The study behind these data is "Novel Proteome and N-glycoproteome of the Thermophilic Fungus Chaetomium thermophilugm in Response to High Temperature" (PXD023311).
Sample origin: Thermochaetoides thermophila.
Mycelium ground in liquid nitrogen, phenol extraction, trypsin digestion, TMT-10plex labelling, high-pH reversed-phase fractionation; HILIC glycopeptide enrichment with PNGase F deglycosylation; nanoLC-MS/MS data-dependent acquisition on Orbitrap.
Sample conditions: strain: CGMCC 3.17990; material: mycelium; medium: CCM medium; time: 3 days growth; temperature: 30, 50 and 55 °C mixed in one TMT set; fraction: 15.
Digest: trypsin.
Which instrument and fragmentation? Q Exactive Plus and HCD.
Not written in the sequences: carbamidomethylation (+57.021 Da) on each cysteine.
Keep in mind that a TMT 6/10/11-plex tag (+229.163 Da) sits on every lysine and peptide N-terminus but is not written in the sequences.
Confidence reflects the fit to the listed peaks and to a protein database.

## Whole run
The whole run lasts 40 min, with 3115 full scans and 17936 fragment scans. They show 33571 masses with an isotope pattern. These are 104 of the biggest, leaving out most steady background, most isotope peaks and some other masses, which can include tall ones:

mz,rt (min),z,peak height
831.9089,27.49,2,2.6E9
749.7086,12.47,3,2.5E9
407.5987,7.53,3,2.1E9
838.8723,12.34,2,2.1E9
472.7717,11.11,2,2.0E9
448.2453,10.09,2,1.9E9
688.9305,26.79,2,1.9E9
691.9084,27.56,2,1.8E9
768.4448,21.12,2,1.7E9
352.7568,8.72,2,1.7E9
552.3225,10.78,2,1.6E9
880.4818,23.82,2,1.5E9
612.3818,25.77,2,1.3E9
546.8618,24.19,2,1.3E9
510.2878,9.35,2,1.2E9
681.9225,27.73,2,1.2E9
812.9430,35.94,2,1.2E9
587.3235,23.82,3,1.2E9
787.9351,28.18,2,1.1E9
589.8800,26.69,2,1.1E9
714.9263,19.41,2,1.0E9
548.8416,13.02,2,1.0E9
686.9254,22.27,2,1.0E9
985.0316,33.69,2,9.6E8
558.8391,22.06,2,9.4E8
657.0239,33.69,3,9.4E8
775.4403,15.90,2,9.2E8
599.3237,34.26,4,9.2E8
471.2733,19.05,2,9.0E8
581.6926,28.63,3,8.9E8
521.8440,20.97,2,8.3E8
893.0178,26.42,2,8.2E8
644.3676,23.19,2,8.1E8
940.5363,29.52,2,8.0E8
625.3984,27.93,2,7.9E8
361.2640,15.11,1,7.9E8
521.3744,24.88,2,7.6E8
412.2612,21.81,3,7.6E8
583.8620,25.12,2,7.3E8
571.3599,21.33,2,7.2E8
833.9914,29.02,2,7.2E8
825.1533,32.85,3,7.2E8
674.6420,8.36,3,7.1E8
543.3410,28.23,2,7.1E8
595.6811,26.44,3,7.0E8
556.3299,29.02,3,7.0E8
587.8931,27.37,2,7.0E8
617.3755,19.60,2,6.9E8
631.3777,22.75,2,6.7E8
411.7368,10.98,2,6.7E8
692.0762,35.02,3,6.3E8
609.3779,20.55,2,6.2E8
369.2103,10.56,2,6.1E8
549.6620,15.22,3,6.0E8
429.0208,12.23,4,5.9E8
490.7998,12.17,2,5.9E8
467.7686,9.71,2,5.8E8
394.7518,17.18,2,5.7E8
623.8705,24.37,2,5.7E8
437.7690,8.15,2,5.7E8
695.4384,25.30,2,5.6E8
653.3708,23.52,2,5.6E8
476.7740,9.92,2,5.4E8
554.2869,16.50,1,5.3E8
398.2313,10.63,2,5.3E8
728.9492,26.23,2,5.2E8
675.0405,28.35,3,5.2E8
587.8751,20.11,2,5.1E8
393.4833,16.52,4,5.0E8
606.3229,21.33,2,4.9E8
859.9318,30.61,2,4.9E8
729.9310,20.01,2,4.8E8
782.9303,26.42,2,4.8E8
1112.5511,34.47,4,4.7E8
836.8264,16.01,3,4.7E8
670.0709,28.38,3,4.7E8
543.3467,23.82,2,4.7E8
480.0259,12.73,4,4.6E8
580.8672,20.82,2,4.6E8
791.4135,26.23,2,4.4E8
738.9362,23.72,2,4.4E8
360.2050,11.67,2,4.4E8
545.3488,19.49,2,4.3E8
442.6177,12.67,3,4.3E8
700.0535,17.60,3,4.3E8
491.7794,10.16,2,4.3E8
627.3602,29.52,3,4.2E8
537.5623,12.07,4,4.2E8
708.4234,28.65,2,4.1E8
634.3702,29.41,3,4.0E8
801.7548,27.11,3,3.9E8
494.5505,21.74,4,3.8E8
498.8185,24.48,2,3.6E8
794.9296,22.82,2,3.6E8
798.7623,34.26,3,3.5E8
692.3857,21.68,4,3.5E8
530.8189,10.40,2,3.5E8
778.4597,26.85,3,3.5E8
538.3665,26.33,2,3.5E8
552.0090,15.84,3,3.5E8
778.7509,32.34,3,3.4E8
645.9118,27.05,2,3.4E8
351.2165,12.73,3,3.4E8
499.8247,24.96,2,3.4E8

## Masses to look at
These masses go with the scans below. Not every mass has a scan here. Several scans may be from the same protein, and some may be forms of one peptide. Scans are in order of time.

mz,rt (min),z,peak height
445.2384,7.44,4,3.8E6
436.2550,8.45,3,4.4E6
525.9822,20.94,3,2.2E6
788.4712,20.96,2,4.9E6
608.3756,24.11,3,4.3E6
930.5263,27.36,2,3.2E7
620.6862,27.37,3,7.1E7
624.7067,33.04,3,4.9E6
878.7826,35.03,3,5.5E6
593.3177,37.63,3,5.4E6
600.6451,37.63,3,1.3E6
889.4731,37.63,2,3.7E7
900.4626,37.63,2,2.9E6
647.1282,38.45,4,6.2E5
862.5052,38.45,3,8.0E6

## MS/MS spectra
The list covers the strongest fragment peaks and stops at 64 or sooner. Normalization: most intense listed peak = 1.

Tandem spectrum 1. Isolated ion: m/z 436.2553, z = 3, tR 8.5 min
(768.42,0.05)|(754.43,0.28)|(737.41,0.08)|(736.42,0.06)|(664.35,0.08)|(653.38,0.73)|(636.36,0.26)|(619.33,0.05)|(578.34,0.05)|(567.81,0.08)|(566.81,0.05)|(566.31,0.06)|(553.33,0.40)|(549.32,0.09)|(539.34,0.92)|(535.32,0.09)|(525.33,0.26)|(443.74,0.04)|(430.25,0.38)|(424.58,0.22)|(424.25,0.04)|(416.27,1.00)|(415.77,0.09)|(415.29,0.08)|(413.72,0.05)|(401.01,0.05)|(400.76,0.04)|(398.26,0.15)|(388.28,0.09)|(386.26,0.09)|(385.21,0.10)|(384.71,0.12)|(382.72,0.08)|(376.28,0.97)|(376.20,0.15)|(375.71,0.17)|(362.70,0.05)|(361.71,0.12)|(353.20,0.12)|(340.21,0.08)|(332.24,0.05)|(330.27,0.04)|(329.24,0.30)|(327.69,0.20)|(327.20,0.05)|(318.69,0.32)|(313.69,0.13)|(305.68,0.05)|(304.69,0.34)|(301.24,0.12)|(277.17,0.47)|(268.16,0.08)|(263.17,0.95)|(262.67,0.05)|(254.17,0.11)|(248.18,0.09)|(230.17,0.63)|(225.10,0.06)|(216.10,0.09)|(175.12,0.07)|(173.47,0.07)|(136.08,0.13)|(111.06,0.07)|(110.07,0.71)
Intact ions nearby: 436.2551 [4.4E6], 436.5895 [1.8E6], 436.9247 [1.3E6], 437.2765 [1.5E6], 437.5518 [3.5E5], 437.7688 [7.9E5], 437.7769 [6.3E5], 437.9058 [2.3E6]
Peak annotations:
- 376.28: y1
- 539.34: y2
- 653.38: y3
- 754.43: y4
- 329.24: b1
- 416.27: b2
- 553.33: b3
- 277.17: b3 2+
- 327.69: b4 2+
- 768.42: b5
- 384.71: b5 2+
- 736.42: y4-H2O
- 737.41: y4-NH3
- 398.26: b2-H2O
- 535.32: b3-H2O
- 268.16: b3-H2O 2+
- 318.69: b4-H2O 2+
- 375.71: b5-H2O 2+
- 376.20: b5-NH3 2+
- 301.24: a1
- 388.28: a2
- 525.33: a3
- 430.25: precursor-H2O 3+
- 216.10: internal TN
- 225.10: internal SH
- 110.07: imm(H)
- 136.08: imm(Y)
- 230.17: tag ion
Suggested sequence: VSHTNYK
Estimated confidence: 0.99
From: Proteasome subunit alpha type (CTHT_0013890, G0S1K1, Chaetomium thermophilum)

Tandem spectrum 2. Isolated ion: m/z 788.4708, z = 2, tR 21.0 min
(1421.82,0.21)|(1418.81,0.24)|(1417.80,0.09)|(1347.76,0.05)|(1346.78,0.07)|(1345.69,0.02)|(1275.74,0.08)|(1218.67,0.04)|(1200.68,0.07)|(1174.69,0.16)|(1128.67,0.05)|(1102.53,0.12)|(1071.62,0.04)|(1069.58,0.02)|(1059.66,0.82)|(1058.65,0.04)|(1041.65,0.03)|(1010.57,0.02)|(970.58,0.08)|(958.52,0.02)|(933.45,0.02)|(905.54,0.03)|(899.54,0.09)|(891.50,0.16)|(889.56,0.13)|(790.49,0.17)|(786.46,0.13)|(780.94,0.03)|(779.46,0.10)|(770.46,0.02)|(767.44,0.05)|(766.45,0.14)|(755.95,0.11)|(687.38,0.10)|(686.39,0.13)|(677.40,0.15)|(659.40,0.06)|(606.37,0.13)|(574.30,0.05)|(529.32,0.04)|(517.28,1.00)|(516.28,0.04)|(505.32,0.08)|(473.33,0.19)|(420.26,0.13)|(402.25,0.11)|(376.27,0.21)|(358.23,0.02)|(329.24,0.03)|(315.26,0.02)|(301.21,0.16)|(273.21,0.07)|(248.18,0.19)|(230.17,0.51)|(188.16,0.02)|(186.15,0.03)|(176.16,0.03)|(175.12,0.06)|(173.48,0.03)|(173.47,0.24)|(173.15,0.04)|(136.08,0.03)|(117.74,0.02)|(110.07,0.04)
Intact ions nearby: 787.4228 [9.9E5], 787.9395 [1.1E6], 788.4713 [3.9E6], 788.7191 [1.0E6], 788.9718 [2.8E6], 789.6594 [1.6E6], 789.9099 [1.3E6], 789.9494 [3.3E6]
Peak annotations:
- 376.27: y1
- 505.32: y2
- 606.37: y3
- 677.40: y4
- 790.49: y5
- 889.56: y6
- 1059.66: y8
- 1174.69: y9
- 1275.74: y10
- 301.21: b1
- 402.25: b2
- 517.28: b3
- 574.30: b4
- 687.38: b5
- 786.46: b6
- 899.54: b7
- 970.58: b8
- 1071.62: b9
- 1200.68: b10
- 659.40: y4-H2O
- 1041.65: y8-H2O
- 273.21: a1
- 779.46: precursor-H2O 2+
- 230.17: tag ion
Suggested sequence: ATN(+0.98)GIVLATEK
Estimated confidence: 0.99
From: Proteasome subunit alpha type (CTHT_0013890, G0S1K1, Chaetomium thermophilum)

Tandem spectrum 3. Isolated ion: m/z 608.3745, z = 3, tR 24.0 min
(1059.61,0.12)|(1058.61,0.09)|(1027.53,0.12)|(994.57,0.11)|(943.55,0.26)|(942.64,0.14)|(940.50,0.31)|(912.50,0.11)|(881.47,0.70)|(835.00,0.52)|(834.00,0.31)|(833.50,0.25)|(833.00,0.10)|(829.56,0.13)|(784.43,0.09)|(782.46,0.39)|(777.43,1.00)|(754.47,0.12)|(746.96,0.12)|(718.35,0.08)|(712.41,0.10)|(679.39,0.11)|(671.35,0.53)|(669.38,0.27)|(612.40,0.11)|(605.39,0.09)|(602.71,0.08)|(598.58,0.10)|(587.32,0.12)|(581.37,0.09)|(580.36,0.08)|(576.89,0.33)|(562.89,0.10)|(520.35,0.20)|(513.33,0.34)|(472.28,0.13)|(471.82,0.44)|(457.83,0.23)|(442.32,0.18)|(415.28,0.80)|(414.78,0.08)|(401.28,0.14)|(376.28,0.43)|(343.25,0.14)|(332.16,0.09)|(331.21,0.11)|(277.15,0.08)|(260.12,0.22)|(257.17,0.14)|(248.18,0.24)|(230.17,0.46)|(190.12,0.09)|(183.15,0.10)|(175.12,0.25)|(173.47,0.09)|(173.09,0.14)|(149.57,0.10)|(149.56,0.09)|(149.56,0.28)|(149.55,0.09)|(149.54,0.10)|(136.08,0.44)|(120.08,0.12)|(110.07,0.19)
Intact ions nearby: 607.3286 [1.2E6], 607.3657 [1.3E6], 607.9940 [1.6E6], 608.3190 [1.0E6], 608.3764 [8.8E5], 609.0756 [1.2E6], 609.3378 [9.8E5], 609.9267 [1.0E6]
Peak annotations:
- 175.12: y1
- 331.21: y3
- 671.35: y6
- 784.43: y7
- 881.47: y8
- 994.57: y9
- 829.56: b3
- 415.28: b3 2+
- 942.64: b4
- 471.82: b4 2+
- 520.35: b5 2+
- 576.89: b6 2+
- 746.96: b9 2+
- 602.71: precursor-NH3 3+
- 230.17: tag ion
Suggested sequence: KIEIPLPNEVGR
Estimated confidence: 0.99
From: 26S protease subunit RPT4 (26S protease subunit SUG2)-like protein (CTHT_0003750, G0RZQ0, Chaetomium thermophilum)

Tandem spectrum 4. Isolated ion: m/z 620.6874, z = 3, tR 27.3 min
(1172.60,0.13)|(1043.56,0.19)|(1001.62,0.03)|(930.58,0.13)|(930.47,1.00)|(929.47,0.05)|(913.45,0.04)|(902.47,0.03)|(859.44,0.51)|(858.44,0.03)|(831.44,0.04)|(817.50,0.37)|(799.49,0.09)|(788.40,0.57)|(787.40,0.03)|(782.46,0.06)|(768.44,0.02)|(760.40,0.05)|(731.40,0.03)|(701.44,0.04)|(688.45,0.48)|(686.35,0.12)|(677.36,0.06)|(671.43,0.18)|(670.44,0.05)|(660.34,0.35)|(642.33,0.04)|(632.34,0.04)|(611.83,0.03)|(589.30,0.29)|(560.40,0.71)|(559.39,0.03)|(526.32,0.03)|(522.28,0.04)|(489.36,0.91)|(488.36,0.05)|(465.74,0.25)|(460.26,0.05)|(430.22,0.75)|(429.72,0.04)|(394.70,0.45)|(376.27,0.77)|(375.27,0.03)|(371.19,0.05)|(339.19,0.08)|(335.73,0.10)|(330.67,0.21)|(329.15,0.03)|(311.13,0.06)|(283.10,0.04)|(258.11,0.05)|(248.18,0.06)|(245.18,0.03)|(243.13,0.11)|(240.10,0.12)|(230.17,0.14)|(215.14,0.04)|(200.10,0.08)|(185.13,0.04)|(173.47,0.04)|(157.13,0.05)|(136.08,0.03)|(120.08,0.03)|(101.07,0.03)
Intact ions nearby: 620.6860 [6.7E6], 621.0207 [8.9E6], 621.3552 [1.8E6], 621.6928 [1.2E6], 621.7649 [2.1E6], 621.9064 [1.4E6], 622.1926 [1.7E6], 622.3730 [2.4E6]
Peak annotations:
- 376.27: y1
- 489.36: y2
- 245.18: y2 2+
- 560.40: y3
- 688.45: y4
- 817.50: y5
- 930.58: y6
- 1001.62: y7
- 460.26: b2
- 589.30: b3
- 660.34: b4
- 788.40: b5
- 859.44: b6
- 930.47: b7
- 1043.56: b8
- 1172.60: b9
- 670.44: y4-H2O
- 671.43: y4-NH3
- 799.49: y5-H2O
- 642.33: b4-H2O
- 913.45: b7-NH3
- 760.40: a5
- 831.44: a6
- 902.47: a7
- 157.13: internal AL-CO
- 185.13: internal AL
- 200.10: internal AQ
- 215.14: internal LE-CO
- 240.10: internal EQ-H2O
- 243.13: internal LE
- 258.11: internal EQ
- 311.13: internal EAQ-H2O
- 329.15: internal EAQ
- 371.19: internal LEQ
- 101.07: imm(Q)
- 230.17: tag ion
Suggested sequence: TEEAQAALEQALK
Estimated confidence: 0.99
From: Coatomer subunit epsilon (CTHT_0052450, G0SDN9, Chaetomium thermophilum)

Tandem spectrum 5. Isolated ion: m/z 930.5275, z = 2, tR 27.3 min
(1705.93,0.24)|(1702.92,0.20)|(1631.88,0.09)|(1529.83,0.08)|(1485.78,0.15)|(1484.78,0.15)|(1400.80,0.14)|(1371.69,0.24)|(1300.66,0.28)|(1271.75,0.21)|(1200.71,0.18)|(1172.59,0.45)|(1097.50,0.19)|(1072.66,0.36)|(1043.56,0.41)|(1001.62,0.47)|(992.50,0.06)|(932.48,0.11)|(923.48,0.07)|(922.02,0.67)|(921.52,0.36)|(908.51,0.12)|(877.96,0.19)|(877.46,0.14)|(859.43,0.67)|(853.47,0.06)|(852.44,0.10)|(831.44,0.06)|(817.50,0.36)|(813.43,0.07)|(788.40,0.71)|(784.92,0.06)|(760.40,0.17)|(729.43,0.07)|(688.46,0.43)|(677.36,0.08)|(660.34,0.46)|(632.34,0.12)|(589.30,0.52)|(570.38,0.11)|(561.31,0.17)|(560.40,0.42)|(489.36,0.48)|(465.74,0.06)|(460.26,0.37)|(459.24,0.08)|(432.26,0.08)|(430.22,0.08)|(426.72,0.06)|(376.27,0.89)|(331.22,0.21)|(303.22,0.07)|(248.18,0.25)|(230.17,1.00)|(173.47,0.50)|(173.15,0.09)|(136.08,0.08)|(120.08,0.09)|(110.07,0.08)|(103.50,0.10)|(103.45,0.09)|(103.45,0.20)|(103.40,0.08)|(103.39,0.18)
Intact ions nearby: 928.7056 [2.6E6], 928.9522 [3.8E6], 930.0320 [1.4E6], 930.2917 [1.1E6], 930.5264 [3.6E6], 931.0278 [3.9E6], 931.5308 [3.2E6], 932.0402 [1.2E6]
Same neutral mass as scan 4, at another charge and at about the same time. The peaks in common include scan 4's b8, b9, y1, y2, y3, y4, y5 and y7.
Peak annotations:
- 376.27: y1
- 489.36: y2
- 560.40: y3
- 688.46: y4
- 817.50: y5
- 1001.62: y7
- 1072.66: y8
- 1200.71: y9
- 1271.75: y10
- 1400.80: y11
- 1529.83: y12
- 331.22: b1
- 460.26: b2
- 589.30: b3
- 660.34: b4
- 788.40: b5
- 859.43: b6
- 1043.56: b8
- 1172.59: b9
- 1300.66: b10
- 1371.69: b11
- 1484.78: b12
- 303.22: a1
- 432.26: a2
- 561.31: a3
- 632.34: a4
- 760.40: a5
- 831.44: a6
- 921.52: precursor-H2O 2+
- 922.02: precursor-NH3 2+
- 230.17: tag ion
- 1485.78: b12 M+1
Suggested sequence: TEEAQAALEQALK
Estimated confidence: 0.99
From: Coatomer subunit epsilon (CTHT_0052450, G0SDN9, Chaetomium thermophilum)

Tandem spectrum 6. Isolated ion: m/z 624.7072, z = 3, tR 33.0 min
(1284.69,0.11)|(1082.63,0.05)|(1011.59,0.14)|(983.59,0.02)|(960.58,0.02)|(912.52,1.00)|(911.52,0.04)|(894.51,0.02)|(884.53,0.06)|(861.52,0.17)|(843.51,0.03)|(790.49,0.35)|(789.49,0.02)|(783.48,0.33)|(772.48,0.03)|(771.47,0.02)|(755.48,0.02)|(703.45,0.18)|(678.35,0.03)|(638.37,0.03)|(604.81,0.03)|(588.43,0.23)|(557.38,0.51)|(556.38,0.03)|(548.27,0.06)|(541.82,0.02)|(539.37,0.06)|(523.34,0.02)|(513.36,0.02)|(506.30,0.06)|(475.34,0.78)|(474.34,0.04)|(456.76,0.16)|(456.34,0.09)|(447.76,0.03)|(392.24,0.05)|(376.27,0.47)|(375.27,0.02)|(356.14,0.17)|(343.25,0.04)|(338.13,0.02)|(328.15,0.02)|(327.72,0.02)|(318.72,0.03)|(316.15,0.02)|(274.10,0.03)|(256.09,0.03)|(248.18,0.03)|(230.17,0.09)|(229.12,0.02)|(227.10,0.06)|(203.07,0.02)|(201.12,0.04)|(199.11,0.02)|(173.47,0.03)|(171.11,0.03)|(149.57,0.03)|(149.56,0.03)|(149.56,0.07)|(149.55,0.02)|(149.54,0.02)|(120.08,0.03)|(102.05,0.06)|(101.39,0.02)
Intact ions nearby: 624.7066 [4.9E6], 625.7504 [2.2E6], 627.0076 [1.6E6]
Peak annotations:
- 376.27: y1
- 475.34: y2
- 588.43: y3
- 703.45: y4
- 790.49: y5
- 861.52: y6
- 960.58: y7
- 343.25: b1
- 456.34: b2
- 557.38: b3
- 783.48: b5
- 912.52: b6
- 1011.59: b7
- 1082.63: b8
- 1284.69: b10
- 772.48: y5-H2O
- 843.51: y6-H2O
- 539.37: b3-H2O
- 894.51: b6-H2O
- 755.48: a5
- 884.53: a6
- 983.59: a7
- 171.11: internal VA
- 199.11: internal TP
- 201.12: internal EV-CO
- 203.07: internal SD
- 227.10: internal PE
- 229.12: internal EV
- 256.09: internal ASD-H2O
- 274.10: internal ASD
- 316.15: internal SDI
- 328.15: internal TPE
- 338.13: internal PEE-H2O
- 356.14: internal PEE
- 102.05: imm(E)
- 230.17: tag ion
Suggested sequence: LLTPEEVASDIVK
Estimated confidence: 0.99
From: Short-chain dehydrogenase/reductase 3 (CTHT_0039790, G0S4D5, Chaetomium thermophilum)

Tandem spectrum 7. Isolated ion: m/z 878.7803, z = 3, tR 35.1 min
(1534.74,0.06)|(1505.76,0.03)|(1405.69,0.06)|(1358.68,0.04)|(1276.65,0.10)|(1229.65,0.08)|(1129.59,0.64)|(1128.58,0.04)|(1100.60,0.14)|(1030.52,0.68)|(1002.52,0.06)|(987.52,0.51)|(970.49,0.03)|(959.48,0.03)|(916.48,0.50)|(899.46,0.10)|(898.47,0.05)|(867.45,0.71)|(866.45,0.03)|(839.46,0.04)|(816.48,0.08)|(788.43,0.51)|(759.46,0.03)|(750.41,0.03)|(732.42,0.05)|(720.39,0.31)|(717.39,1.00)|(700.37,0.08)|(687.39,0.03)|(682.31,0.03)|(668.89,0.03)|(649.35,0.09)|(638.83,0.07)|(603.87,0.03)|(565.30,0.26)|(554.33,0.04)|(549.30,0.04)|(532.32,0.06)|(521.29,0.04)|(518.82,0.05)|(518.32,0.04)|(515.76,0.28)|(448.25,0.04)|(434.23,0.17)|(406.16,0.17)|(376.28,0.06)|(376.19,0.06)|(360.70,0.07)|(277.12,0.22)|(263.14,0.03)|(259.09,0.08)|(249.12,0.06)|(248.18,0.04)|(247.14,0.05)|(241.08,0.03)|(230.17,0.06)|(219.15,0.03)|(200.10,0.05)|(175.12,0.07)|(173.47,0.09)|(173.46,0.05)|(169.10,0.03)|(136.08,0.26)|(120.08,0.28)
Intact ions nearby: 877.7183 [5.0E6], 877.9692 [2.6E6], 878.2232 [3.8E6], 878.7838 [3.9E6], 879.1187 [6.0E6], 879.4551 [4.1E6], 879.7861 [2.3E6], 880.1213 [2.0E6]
Peak annotations:
- 175.12: y1
- 448.25: y4
- 549.30: y5
- 717.39: y7
- 788.43: y8
- 916.48: y9
- 987.52: y10
- 1100.60: y11
- 1229.65: y12
- 1358.68: y13
- 1505.76: y14
- 521.29: b2
- 649.35: b3
- 720.39: b4
- 867.45: b5
- 1030.52: b6
- 1129.59: b7
- 1276.65: b8
- 1405.69: b9
- 1534.74: b10
- 700.37: y7-NH3
- 898.47: y9-H2O
- 899.46: y9-NH3
- 970.49: y10-NH3
- 839.46: a5
- 1002.52: a6
- 169.10: internal AP
- 200.10: internal QA
- 219.15: internal VF-CO
- 241.08: internal EE-H2O
- 247.14: internal VF
- 249.12: internal FE-CO
- 259.09: internal EE
- 263.14: internal YV
- 277.12: internal FE
- 376.19: internal VFE
- 406.16: internal FEE
- 120.08: imm(F)
- 136.08: imm(Y)
- 230.17: tag ion
Suggested sequence: YQQAFYVFEELAQAPATSSVR
Estimated confidence: 0.99
From: Coatomer subunit epsilon (CTHT_0052450, G0SDN9, Chaetomium thermophilum)

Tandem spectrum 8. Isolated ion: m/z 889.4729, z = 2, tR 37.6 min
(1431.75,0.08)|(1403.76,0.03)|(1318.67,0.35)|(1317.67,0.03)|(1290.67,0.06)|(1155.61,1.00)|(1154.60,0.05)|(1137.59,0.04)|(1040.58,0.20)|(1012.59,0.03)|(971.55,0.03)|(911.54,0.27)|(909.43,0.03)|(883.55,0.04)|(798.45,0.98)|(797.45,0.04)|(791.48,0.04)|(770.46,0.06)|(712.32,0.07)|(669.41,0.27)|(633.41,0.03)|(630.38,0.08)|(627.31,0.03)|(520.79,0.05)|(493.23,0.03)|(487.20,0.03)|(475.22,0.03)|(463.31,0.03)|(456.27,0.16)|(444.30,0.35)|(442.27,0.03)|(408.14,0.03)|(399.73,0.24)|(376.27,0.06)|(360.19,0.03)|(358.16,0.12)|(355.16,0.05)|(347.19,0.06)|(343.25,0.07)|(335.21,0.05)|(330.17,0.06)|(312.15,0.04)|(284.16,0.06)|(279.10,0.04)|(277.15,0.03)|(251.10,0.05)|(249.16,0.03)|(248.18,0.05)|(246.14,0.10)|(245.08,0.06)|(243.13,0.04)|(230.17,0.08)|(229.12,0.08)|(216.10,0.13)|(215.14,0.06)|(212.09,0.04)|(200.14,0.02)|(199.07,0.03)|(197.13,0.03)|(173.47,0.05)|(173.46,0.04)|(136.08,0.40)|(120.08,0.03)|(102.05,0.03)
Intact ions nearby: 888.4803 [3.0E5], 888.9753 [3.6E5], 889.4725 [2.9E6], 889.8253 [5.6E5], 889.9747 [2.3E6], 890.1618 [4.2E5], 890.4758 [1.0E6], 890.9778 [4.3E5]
Peak annotations:
- 246.14: y2
- 347.19: y3
- 343.25: b1
- 444.30: b2
- 669.41: b4
- 798.45: b5
- 911.54: b6
- 1040.58: b7
- 1155.61: b8
- 1318.67: b9
- 1431.75: b10
- 229.12: y2-NH3
- 330.17: y3-NH3
- 1137.59: b8-H2O
- 770.46: a5
- 883.55: a6
- 1012.59: a7
- 1290.67: a9
- 197.13: internal LT-H2O
- 215.14: internal LT
- 216.10: internal TN
- 243.13: internal EI
- 245.08: internal ED
- 249.16: internal YL-CO
- 251.10: internal DY-CO
- 277.15: internal YL
- 279.10: internal DY
- 355.16: internal PQE
- 358.16: internal IED
- 408.14: internal EDY
- 487.20: internal EIED
- 493.23: internal DYLT
- 712.32: internal PQEIED
- 102.05: imm(E)
- 136.08: imm(Y)
- 230.17: tag ion
Suggested sequence: LTPQEIEDYLTNL
Estimated confidence: 0.99
From: Proteasome subunit alpha type (CTHT_0013890, G0S1K1, Chaetomium thermophilum)
Looks chimeric with: VLGMPPFVADFLM(+15.99)GGVSAAVSK, 3+, precursor 889.82. Ions: y1 376.27, y2 463.31, b4 630.38, y4 633.41, y6 791.48, b7 971.55, b11 1403.76

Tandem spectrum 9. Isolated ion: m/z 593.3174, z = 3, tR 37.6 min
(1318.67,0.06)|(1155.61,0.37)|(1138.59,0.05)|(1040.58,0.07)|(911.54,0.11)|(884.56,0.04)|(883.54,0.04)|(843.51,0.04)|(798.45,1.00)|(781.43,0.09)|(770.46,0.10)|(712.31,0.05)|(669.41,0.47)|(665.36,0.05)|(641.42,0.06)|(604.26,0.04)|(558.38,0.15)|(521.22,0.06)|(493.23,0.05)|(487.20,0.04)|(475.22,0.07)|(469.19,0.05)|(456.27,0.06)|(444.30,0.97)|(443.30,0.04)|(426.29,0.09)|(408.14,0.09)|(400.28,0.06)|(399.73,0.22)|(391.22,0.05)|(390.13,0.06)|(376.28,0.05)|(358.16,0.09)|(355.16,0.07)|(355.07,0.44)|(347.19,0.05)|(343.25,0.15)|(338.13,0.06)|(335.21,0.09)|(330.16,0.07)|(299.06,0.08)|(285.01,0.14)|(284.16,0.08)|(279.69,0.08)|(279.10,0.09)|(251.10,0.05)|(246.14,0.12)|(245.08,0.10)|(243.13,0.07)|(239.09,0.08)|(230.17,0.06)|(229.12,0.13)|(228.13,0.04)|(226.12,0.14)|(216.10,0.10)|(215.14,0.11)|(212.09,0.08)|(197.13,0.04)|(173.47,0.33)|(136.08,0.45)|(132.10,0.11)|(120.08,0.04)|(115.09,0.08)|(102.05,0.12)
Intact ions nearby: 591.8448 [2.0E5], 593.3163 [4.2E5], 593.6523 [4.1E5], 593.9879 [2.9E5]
Same neutral mass as scan 8, in a different charge state and at about the same time. Recurring here: scan 8's b4, b5, b6, b7, b8, b9, y2 and y3.
Peak annotations:
- 132.10: y1
- 246.14: y2
- 347.19: y3
- 343.25: b1
- 444.30: b2
- 669.41: b4
- 798.45: b5
- 911.54: b6
- 1040.58: b7
- 1155.61: b8
- 1318.67: b9
- 228.13: y2-H2O
- 229.12: y2-NH3
- 330.16: y3-NH3
- 426.29: b2-H2O
- 781.43: b5-NH3
- 641.42: a4
- 770.46: a5
- 883.54: a6
- 197.13: internal LT-H2O
- 215.14: internal LT
- 216.10: internal TN
- 226.12: internal PQ
- 243.13: internal EI
- 245.08: internal ED
- 251.10: internal DY-CO
- 279.10: internal DY
- 355.16: internal PQE
- 358.16: internal IED
- 390.13: internal EDY-H2O
- 408.14: internal EDY
- 487.20: internal EIED
- 493.23: internal DYLT
- 521.22: internal IEDY
- 712.31: internal PQEIED
- 102.05: imm(E)
- 136.08: imm(Y)
- 230.17: tag ion
Suggested sequence: LTPQEIEDYLTNL
Estimated confidence: 0.99
From: Proteasome subunit alpha type (CTHT_0013890, G0S1K1, Chaetomium thermophilum)

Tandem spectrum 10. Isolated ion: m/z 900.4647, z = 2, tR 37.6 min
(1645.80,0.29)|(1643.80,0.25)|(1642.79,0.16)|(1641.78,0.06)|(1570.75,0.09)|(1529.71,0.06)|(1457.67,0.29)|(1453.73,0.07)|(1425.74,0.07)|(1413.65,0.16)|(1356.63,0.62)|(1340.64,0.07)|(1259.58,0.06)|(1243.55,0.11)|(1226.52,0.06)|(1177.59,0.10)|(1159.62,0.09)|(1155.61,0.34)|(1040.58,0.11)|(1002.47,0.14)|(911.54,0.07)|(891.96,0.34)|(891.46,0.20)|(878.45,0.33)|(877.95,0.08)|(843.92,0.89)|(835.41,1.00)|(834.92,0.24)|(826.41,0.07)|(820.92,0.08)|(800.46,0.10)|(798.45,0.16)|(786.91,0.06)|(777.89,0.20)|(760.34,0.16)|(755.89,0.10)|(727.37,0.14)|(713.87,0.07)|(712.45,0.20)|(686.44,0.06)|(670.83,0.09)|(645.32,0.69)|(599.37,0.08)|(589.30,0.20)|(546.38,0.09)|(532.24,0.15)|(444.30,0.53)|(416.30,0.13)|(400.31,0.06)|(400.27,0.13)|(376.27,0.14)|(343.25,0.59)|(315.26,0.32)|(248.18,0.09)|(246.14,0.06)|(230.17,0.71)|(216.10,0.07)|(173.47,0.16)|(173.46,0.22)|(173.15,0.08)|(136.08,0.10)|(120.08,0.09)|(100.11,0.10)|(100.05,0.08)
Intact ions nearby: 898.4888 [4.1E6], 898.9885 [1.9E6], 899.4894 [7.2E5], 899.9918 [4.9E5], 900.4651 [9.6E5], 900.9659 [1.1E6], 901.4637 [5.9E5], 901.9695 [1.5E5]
Against scan 8, the neutral mass is about 21.98 Da heavier. The peaks in common include that scan's b1, b2, b5, b6, b7 and y2. Shifted by that mass: scan 8's b8 to 1177.59, b9 to 1340.64, b10 to 1453.73.
Peak annotations:
- 246.14: y2
- 760.34: y6
- 1002.47: y8
- 1259.58: y10
- 1356.63: y11
- 1457.67: y12
- 343.25: b1
- 444.30: b2
- 798.45: b5
- 911.54: b6
- 1040.58: b7
- 1177.59: b8
- 1340.64: b9
- 1453.73: b10
- 315.26: a1
- 416.30: a2
- 1425.74: a10
- 891.46: precursor-H2O 2+
- 891.96: precursor-NH3 2+
- 136.08: imm(Y)
- 230.17: tag ion
Suggested sequence: LTPQEIEDYLTNL + a sodium ion in place of a proton (+21.982 Da) (site open)
Estimated confidence: 0.90
From: Proteasome subunit alpha type (CTHT_0013890, G0S1K1, Chaetomium thermophilum)

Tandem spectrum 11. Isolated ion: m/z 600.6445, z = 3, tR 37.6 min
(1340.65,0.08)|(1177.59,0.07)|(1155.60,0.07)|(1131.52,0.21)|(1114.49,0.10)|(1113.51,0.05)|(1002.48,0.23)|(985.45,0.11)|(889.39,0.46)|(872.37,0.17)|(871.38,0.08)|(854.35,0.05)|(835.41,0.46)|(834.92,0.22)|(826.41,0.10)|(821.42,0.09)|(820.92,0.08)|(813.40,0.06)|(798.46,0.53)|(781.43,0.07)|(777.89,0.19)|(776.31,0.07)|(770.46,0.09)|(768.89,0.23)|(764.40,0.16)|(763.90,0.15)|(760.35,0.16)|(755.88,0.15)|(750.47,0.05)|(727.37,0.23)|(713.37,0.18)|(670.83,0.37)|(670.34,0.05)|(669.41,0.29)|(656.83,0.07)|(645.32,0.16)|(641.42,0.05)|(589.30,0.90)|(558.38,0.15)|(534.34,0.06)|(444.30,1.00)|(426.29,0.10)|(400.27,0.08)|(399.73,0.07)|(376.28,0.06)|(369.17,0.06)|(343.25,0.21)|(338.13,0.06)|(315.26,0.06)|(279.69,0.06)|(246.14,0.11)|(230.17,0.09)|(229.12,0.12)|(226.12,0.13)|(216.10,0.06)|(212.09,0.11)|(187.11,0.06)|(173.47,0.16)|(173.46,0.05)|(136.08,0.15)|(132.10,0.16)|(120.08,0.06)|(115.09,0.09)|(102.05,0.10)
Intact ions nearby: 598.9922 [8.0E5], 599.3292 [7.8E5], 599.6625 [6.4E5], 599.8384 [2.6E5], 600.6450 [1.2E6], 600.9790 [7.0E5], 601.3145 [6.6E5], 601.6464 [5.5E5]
The same neutral mass as scan 10, at another charge and at about the same time. Recurring here: that scan's b1, b2, b5, b8, b9, y2, y6 and y8.
Peak annotations:
- 132.10: y1
- 246.14: y2
- 760.35: y6
- 889.39: y7
- 1002.48: y8
- 1131.52: y9
- 343.25: b1
- 444.30: b2
- 669.41: b4
- 798.46: b5
- 1177.59: b8
- 1340.65: b9
- 229.12: y2-NH3
- 871.38: y7-H2O
- 872.37: y7-NH3
- 985.45: y8-NH3
- 1113.51: y9-H2O
- 1114.49: y9-NH3
- 426.29: b2-H2O
- 781.43: b5-NH3
- 315.26: a1
- 641.42: a4
- 770.46: a5
- 216.10: internal TN
- 226.12: internal PQ
- 102.05: imm(E)
- 136.08: imm(Y)
- 230.17: tag ion
Suggested sequence: LTPQEIEDYLTNL, carrying a sodium ion in place of a proton (+21.982 Da) at an undetermined site
Estimated confidence: 0.90
From: Proteasome subunit alpha type (CTHT_0013890, G0S1K1, Chaetomium thermophilum)

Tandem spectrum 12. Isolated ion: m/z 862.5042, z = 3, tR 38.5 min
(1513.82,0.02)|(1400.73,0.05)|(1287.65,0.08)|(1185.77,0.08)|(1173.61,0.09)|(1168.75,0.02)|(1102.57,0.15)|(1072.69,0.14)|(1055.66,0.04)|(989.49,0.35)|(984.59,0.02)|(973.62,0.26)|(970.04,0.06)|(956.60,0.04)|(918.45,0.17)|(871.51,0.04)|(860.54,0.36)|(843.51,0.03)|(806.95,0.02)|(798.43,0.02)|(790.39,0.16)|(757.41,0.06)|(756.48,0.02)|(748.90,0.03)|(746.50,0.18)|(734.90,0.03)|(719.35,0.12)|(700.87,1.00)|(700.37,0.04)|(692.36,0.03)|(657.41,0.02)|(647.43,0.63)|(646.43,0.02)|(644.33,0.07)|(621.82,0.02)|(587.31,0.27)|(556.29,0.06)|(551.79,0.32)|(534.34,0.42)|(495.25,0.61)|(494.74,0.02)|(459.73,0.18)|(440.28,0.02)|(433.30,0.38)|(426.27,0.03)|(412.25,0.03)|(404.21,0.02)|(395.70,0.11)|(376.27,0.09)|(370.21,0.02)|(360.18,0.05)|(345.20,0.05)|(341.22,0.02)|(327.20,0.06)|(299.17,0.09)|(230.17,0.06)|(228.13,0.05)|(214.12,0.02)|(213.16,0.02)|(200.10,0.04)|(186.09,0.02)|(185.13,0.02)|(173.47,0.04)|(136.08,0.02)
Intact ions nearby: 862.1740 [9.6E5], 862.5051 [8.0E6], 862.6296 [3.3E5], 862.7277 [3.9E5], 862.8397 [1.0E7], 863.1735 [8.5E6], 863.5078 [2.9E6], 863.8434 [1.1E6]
Peak annotations:
- 376.27: y1
- 433.30: y2
- 534.34: y3
- 647.43: y4
- 746.50: y5
- 860.54: y6
- 973.62: y7
- 1072.69: y8
- 1185.77: y9
- 345.20: b1
- 556.29: b3
- 719.35: b4
- 790.39: b5
- 918.45: b6
- 989.49: b7
- 1102.57: b8
- 1173.61: b9
- 1287.65: b10
- 1400.73: b11
- 1513.82: b12
- 843.51: y6-NH3
- 956.60: y7-NH3
- 1055.66: y8-NH3
- 1168.75: y9-NH3
- 185.13: internal AI
- 186.09: internal AN
- 200.10: internal AQ
- 213.16: internal LV
- 214.12: internal NV
- 228.13: internal NL
- 299.17: internal IAN
- 327.20: internal VLN
- 341.22: internal NLL
- 370.21: internal AIAN
- 412.25: internal IANL
- 426.27: internal VLNV
- 440.28: internal NLLV
- 136.08: imm(Y)
- 230.17: tag ion
Suggested sequence: DPNYAQAIANLLVLNVITGK
Estimated confidence: 0.99
From: Coatomer subunit epsilon (CTHT_0052450, G0SDN9, Chaetomium thermophilum)

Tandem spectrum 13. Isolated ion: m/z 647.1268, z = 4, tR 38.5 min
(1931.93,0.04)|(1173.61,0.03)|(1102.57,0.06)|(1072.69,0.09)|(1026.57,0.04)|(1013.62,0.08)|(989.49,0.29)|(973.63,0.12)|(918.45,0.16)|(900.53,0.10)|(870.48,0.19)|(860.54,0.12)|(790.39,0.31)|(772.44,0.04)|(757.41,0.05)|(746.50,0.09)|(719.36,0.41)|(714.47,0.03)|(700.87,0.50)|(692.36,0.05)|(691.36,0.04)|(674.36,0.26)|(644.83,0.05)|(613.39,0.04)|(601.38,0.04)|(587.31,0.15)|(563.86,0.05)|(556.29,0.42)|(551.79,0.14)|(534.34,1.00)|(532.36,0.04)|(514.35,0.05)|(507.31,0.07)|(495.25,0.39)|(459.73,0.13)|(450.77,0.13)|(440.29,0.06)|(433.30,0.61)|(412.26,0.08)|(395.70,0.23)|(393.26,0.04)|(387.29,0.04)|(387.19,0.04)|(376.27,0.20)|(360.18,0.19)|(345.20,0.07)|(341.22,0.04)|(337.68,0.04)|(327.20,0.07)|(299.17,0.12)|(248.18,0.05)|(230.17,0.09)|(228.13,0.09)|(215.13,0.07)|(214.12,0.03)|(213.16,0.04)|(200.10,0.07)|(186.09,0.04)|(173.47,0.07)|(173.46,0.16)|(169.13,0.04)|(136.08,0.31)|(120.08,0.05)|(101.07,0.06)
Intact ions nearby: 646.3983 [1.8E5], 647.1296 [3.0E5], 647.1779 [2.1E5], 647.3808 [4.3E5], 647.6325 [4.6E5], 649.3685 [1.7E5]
Same neutral mass as scan 12, in a different charge state and at about the same time. Shared peaks include that scan's b9, y1, y2, y3, y5, y6, y7 and y8.
Peak annotations:
- 376.27: y1
- 433.30: y2
- 534.34: y3
- 746.50: y5
- 860.54: y6
- 973.63: y7
- 1072.69: y8
- 345.20: b1
- 556.29: b3
- 719.36: b4
- 790.39: b5
- 918.45: b6
- 989.49: b7
- 1102.57: b8
- 1173.61: b9
- 691.36: a4
- 186.09: internal AN
- 200.10: internal AQ
- 213.16: internal LV
- 214.12: internal NV
- 228.13: internal NL
- 299.17: internal IAN
- 327.20: internal VLN
- 341.22: internal NLL
- 412.26: internal IANL
- 440.29: internal NLLV
- 101.07: imm(Q)
- 136.08: imm(Y)
- 230.17: tag ion
Suggested sequence: DPNYAQAIANLLVLNVITGK
Estimated confidence: 0.90
From: Coatomer subunit epsilon (CTHT_0052450, G0SDN9, Chaetomium thermophilum)

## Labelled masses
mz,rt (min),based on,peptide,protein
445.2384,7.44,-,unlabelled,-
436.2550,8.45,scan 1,VSHTNYK,Proteasome subunit alpha type (G0S1K1)
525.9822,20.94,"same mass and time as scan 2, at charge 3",ATN(+0.98)GIVLATEK,Proteasome subunit alpha type (G0S1K1)
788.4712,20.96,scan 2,ATN(+0.98)GIVLATEK,Proteasome subunit alpha type (G0S1K1)
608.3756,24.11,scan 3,KIEIPLPNEVGR,26S protease subunit RPT4 (26S protease subunit SUG2)-like protein (G0RZQ0)
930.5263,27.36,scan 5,TEEAQAALEQALK,Coatomer subunit epsilon (G0SDN9)
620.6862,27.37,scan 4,TEEAQAALEQALK,Coatomer subunit epsilon (G0SDN9)
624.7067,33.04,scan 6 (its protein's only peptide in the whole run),LLTPEEVASDIVK,Short-chain dehydrogenase/reductase 3 (G0S4D5) (rests on one peptide)
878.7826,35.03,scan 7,YQQAFYVFEELAQAPATSSVR,Coatomer subunit epsilon (G0SDN9)
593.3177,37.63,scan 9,LTPQEIEDYLTNL,Proteasome subunit alpha type (G0S1K1)
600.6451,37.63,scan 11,"LTPQEIEDYLTNL, carrying a sodium ion in place of a proton (+21.982 Da) at an undetermined site",Proteasome subunit alpha type (G0S1K1)
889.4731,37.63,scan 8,LTPQEIEDYLTNL,Proteasome subunit alpha type (G0S1K1)
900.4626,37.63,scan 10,"LTPQEIEDYLTNL and a sodium ion in place of a proton (+21.982 Da), position not fixed by the fragments",Proteasome subunit alpha type (G0S1K1)
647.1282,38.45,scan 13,DPNYAQAIANLLVLNVITGK,Coatomer subunit epsilon (G0SDN9)
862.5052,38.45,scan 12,DPNYAQAIANLLVLNVITGK,Coatomer subunit epsilon (G0SDN9)

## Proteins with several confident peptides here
- Scans 1, 2, 8, 9, 10 and 11: 3 peptides of Proteasome subunit alpha type (CTHT_0013890, G0S1K1, Chaetomium thermophilum). These scans cover residues 39-49, 92-98 and 271-283 of its 283 residues.
- Scans 4, 5, 7, 12 and 13: 3 peptides of Coatomer subunit epsilon (CTHT_0052450, G0SDN9, Chaetomium thermophilum). These scans cover residues 185-205, 220-232 and 234-253 of its 296 residues.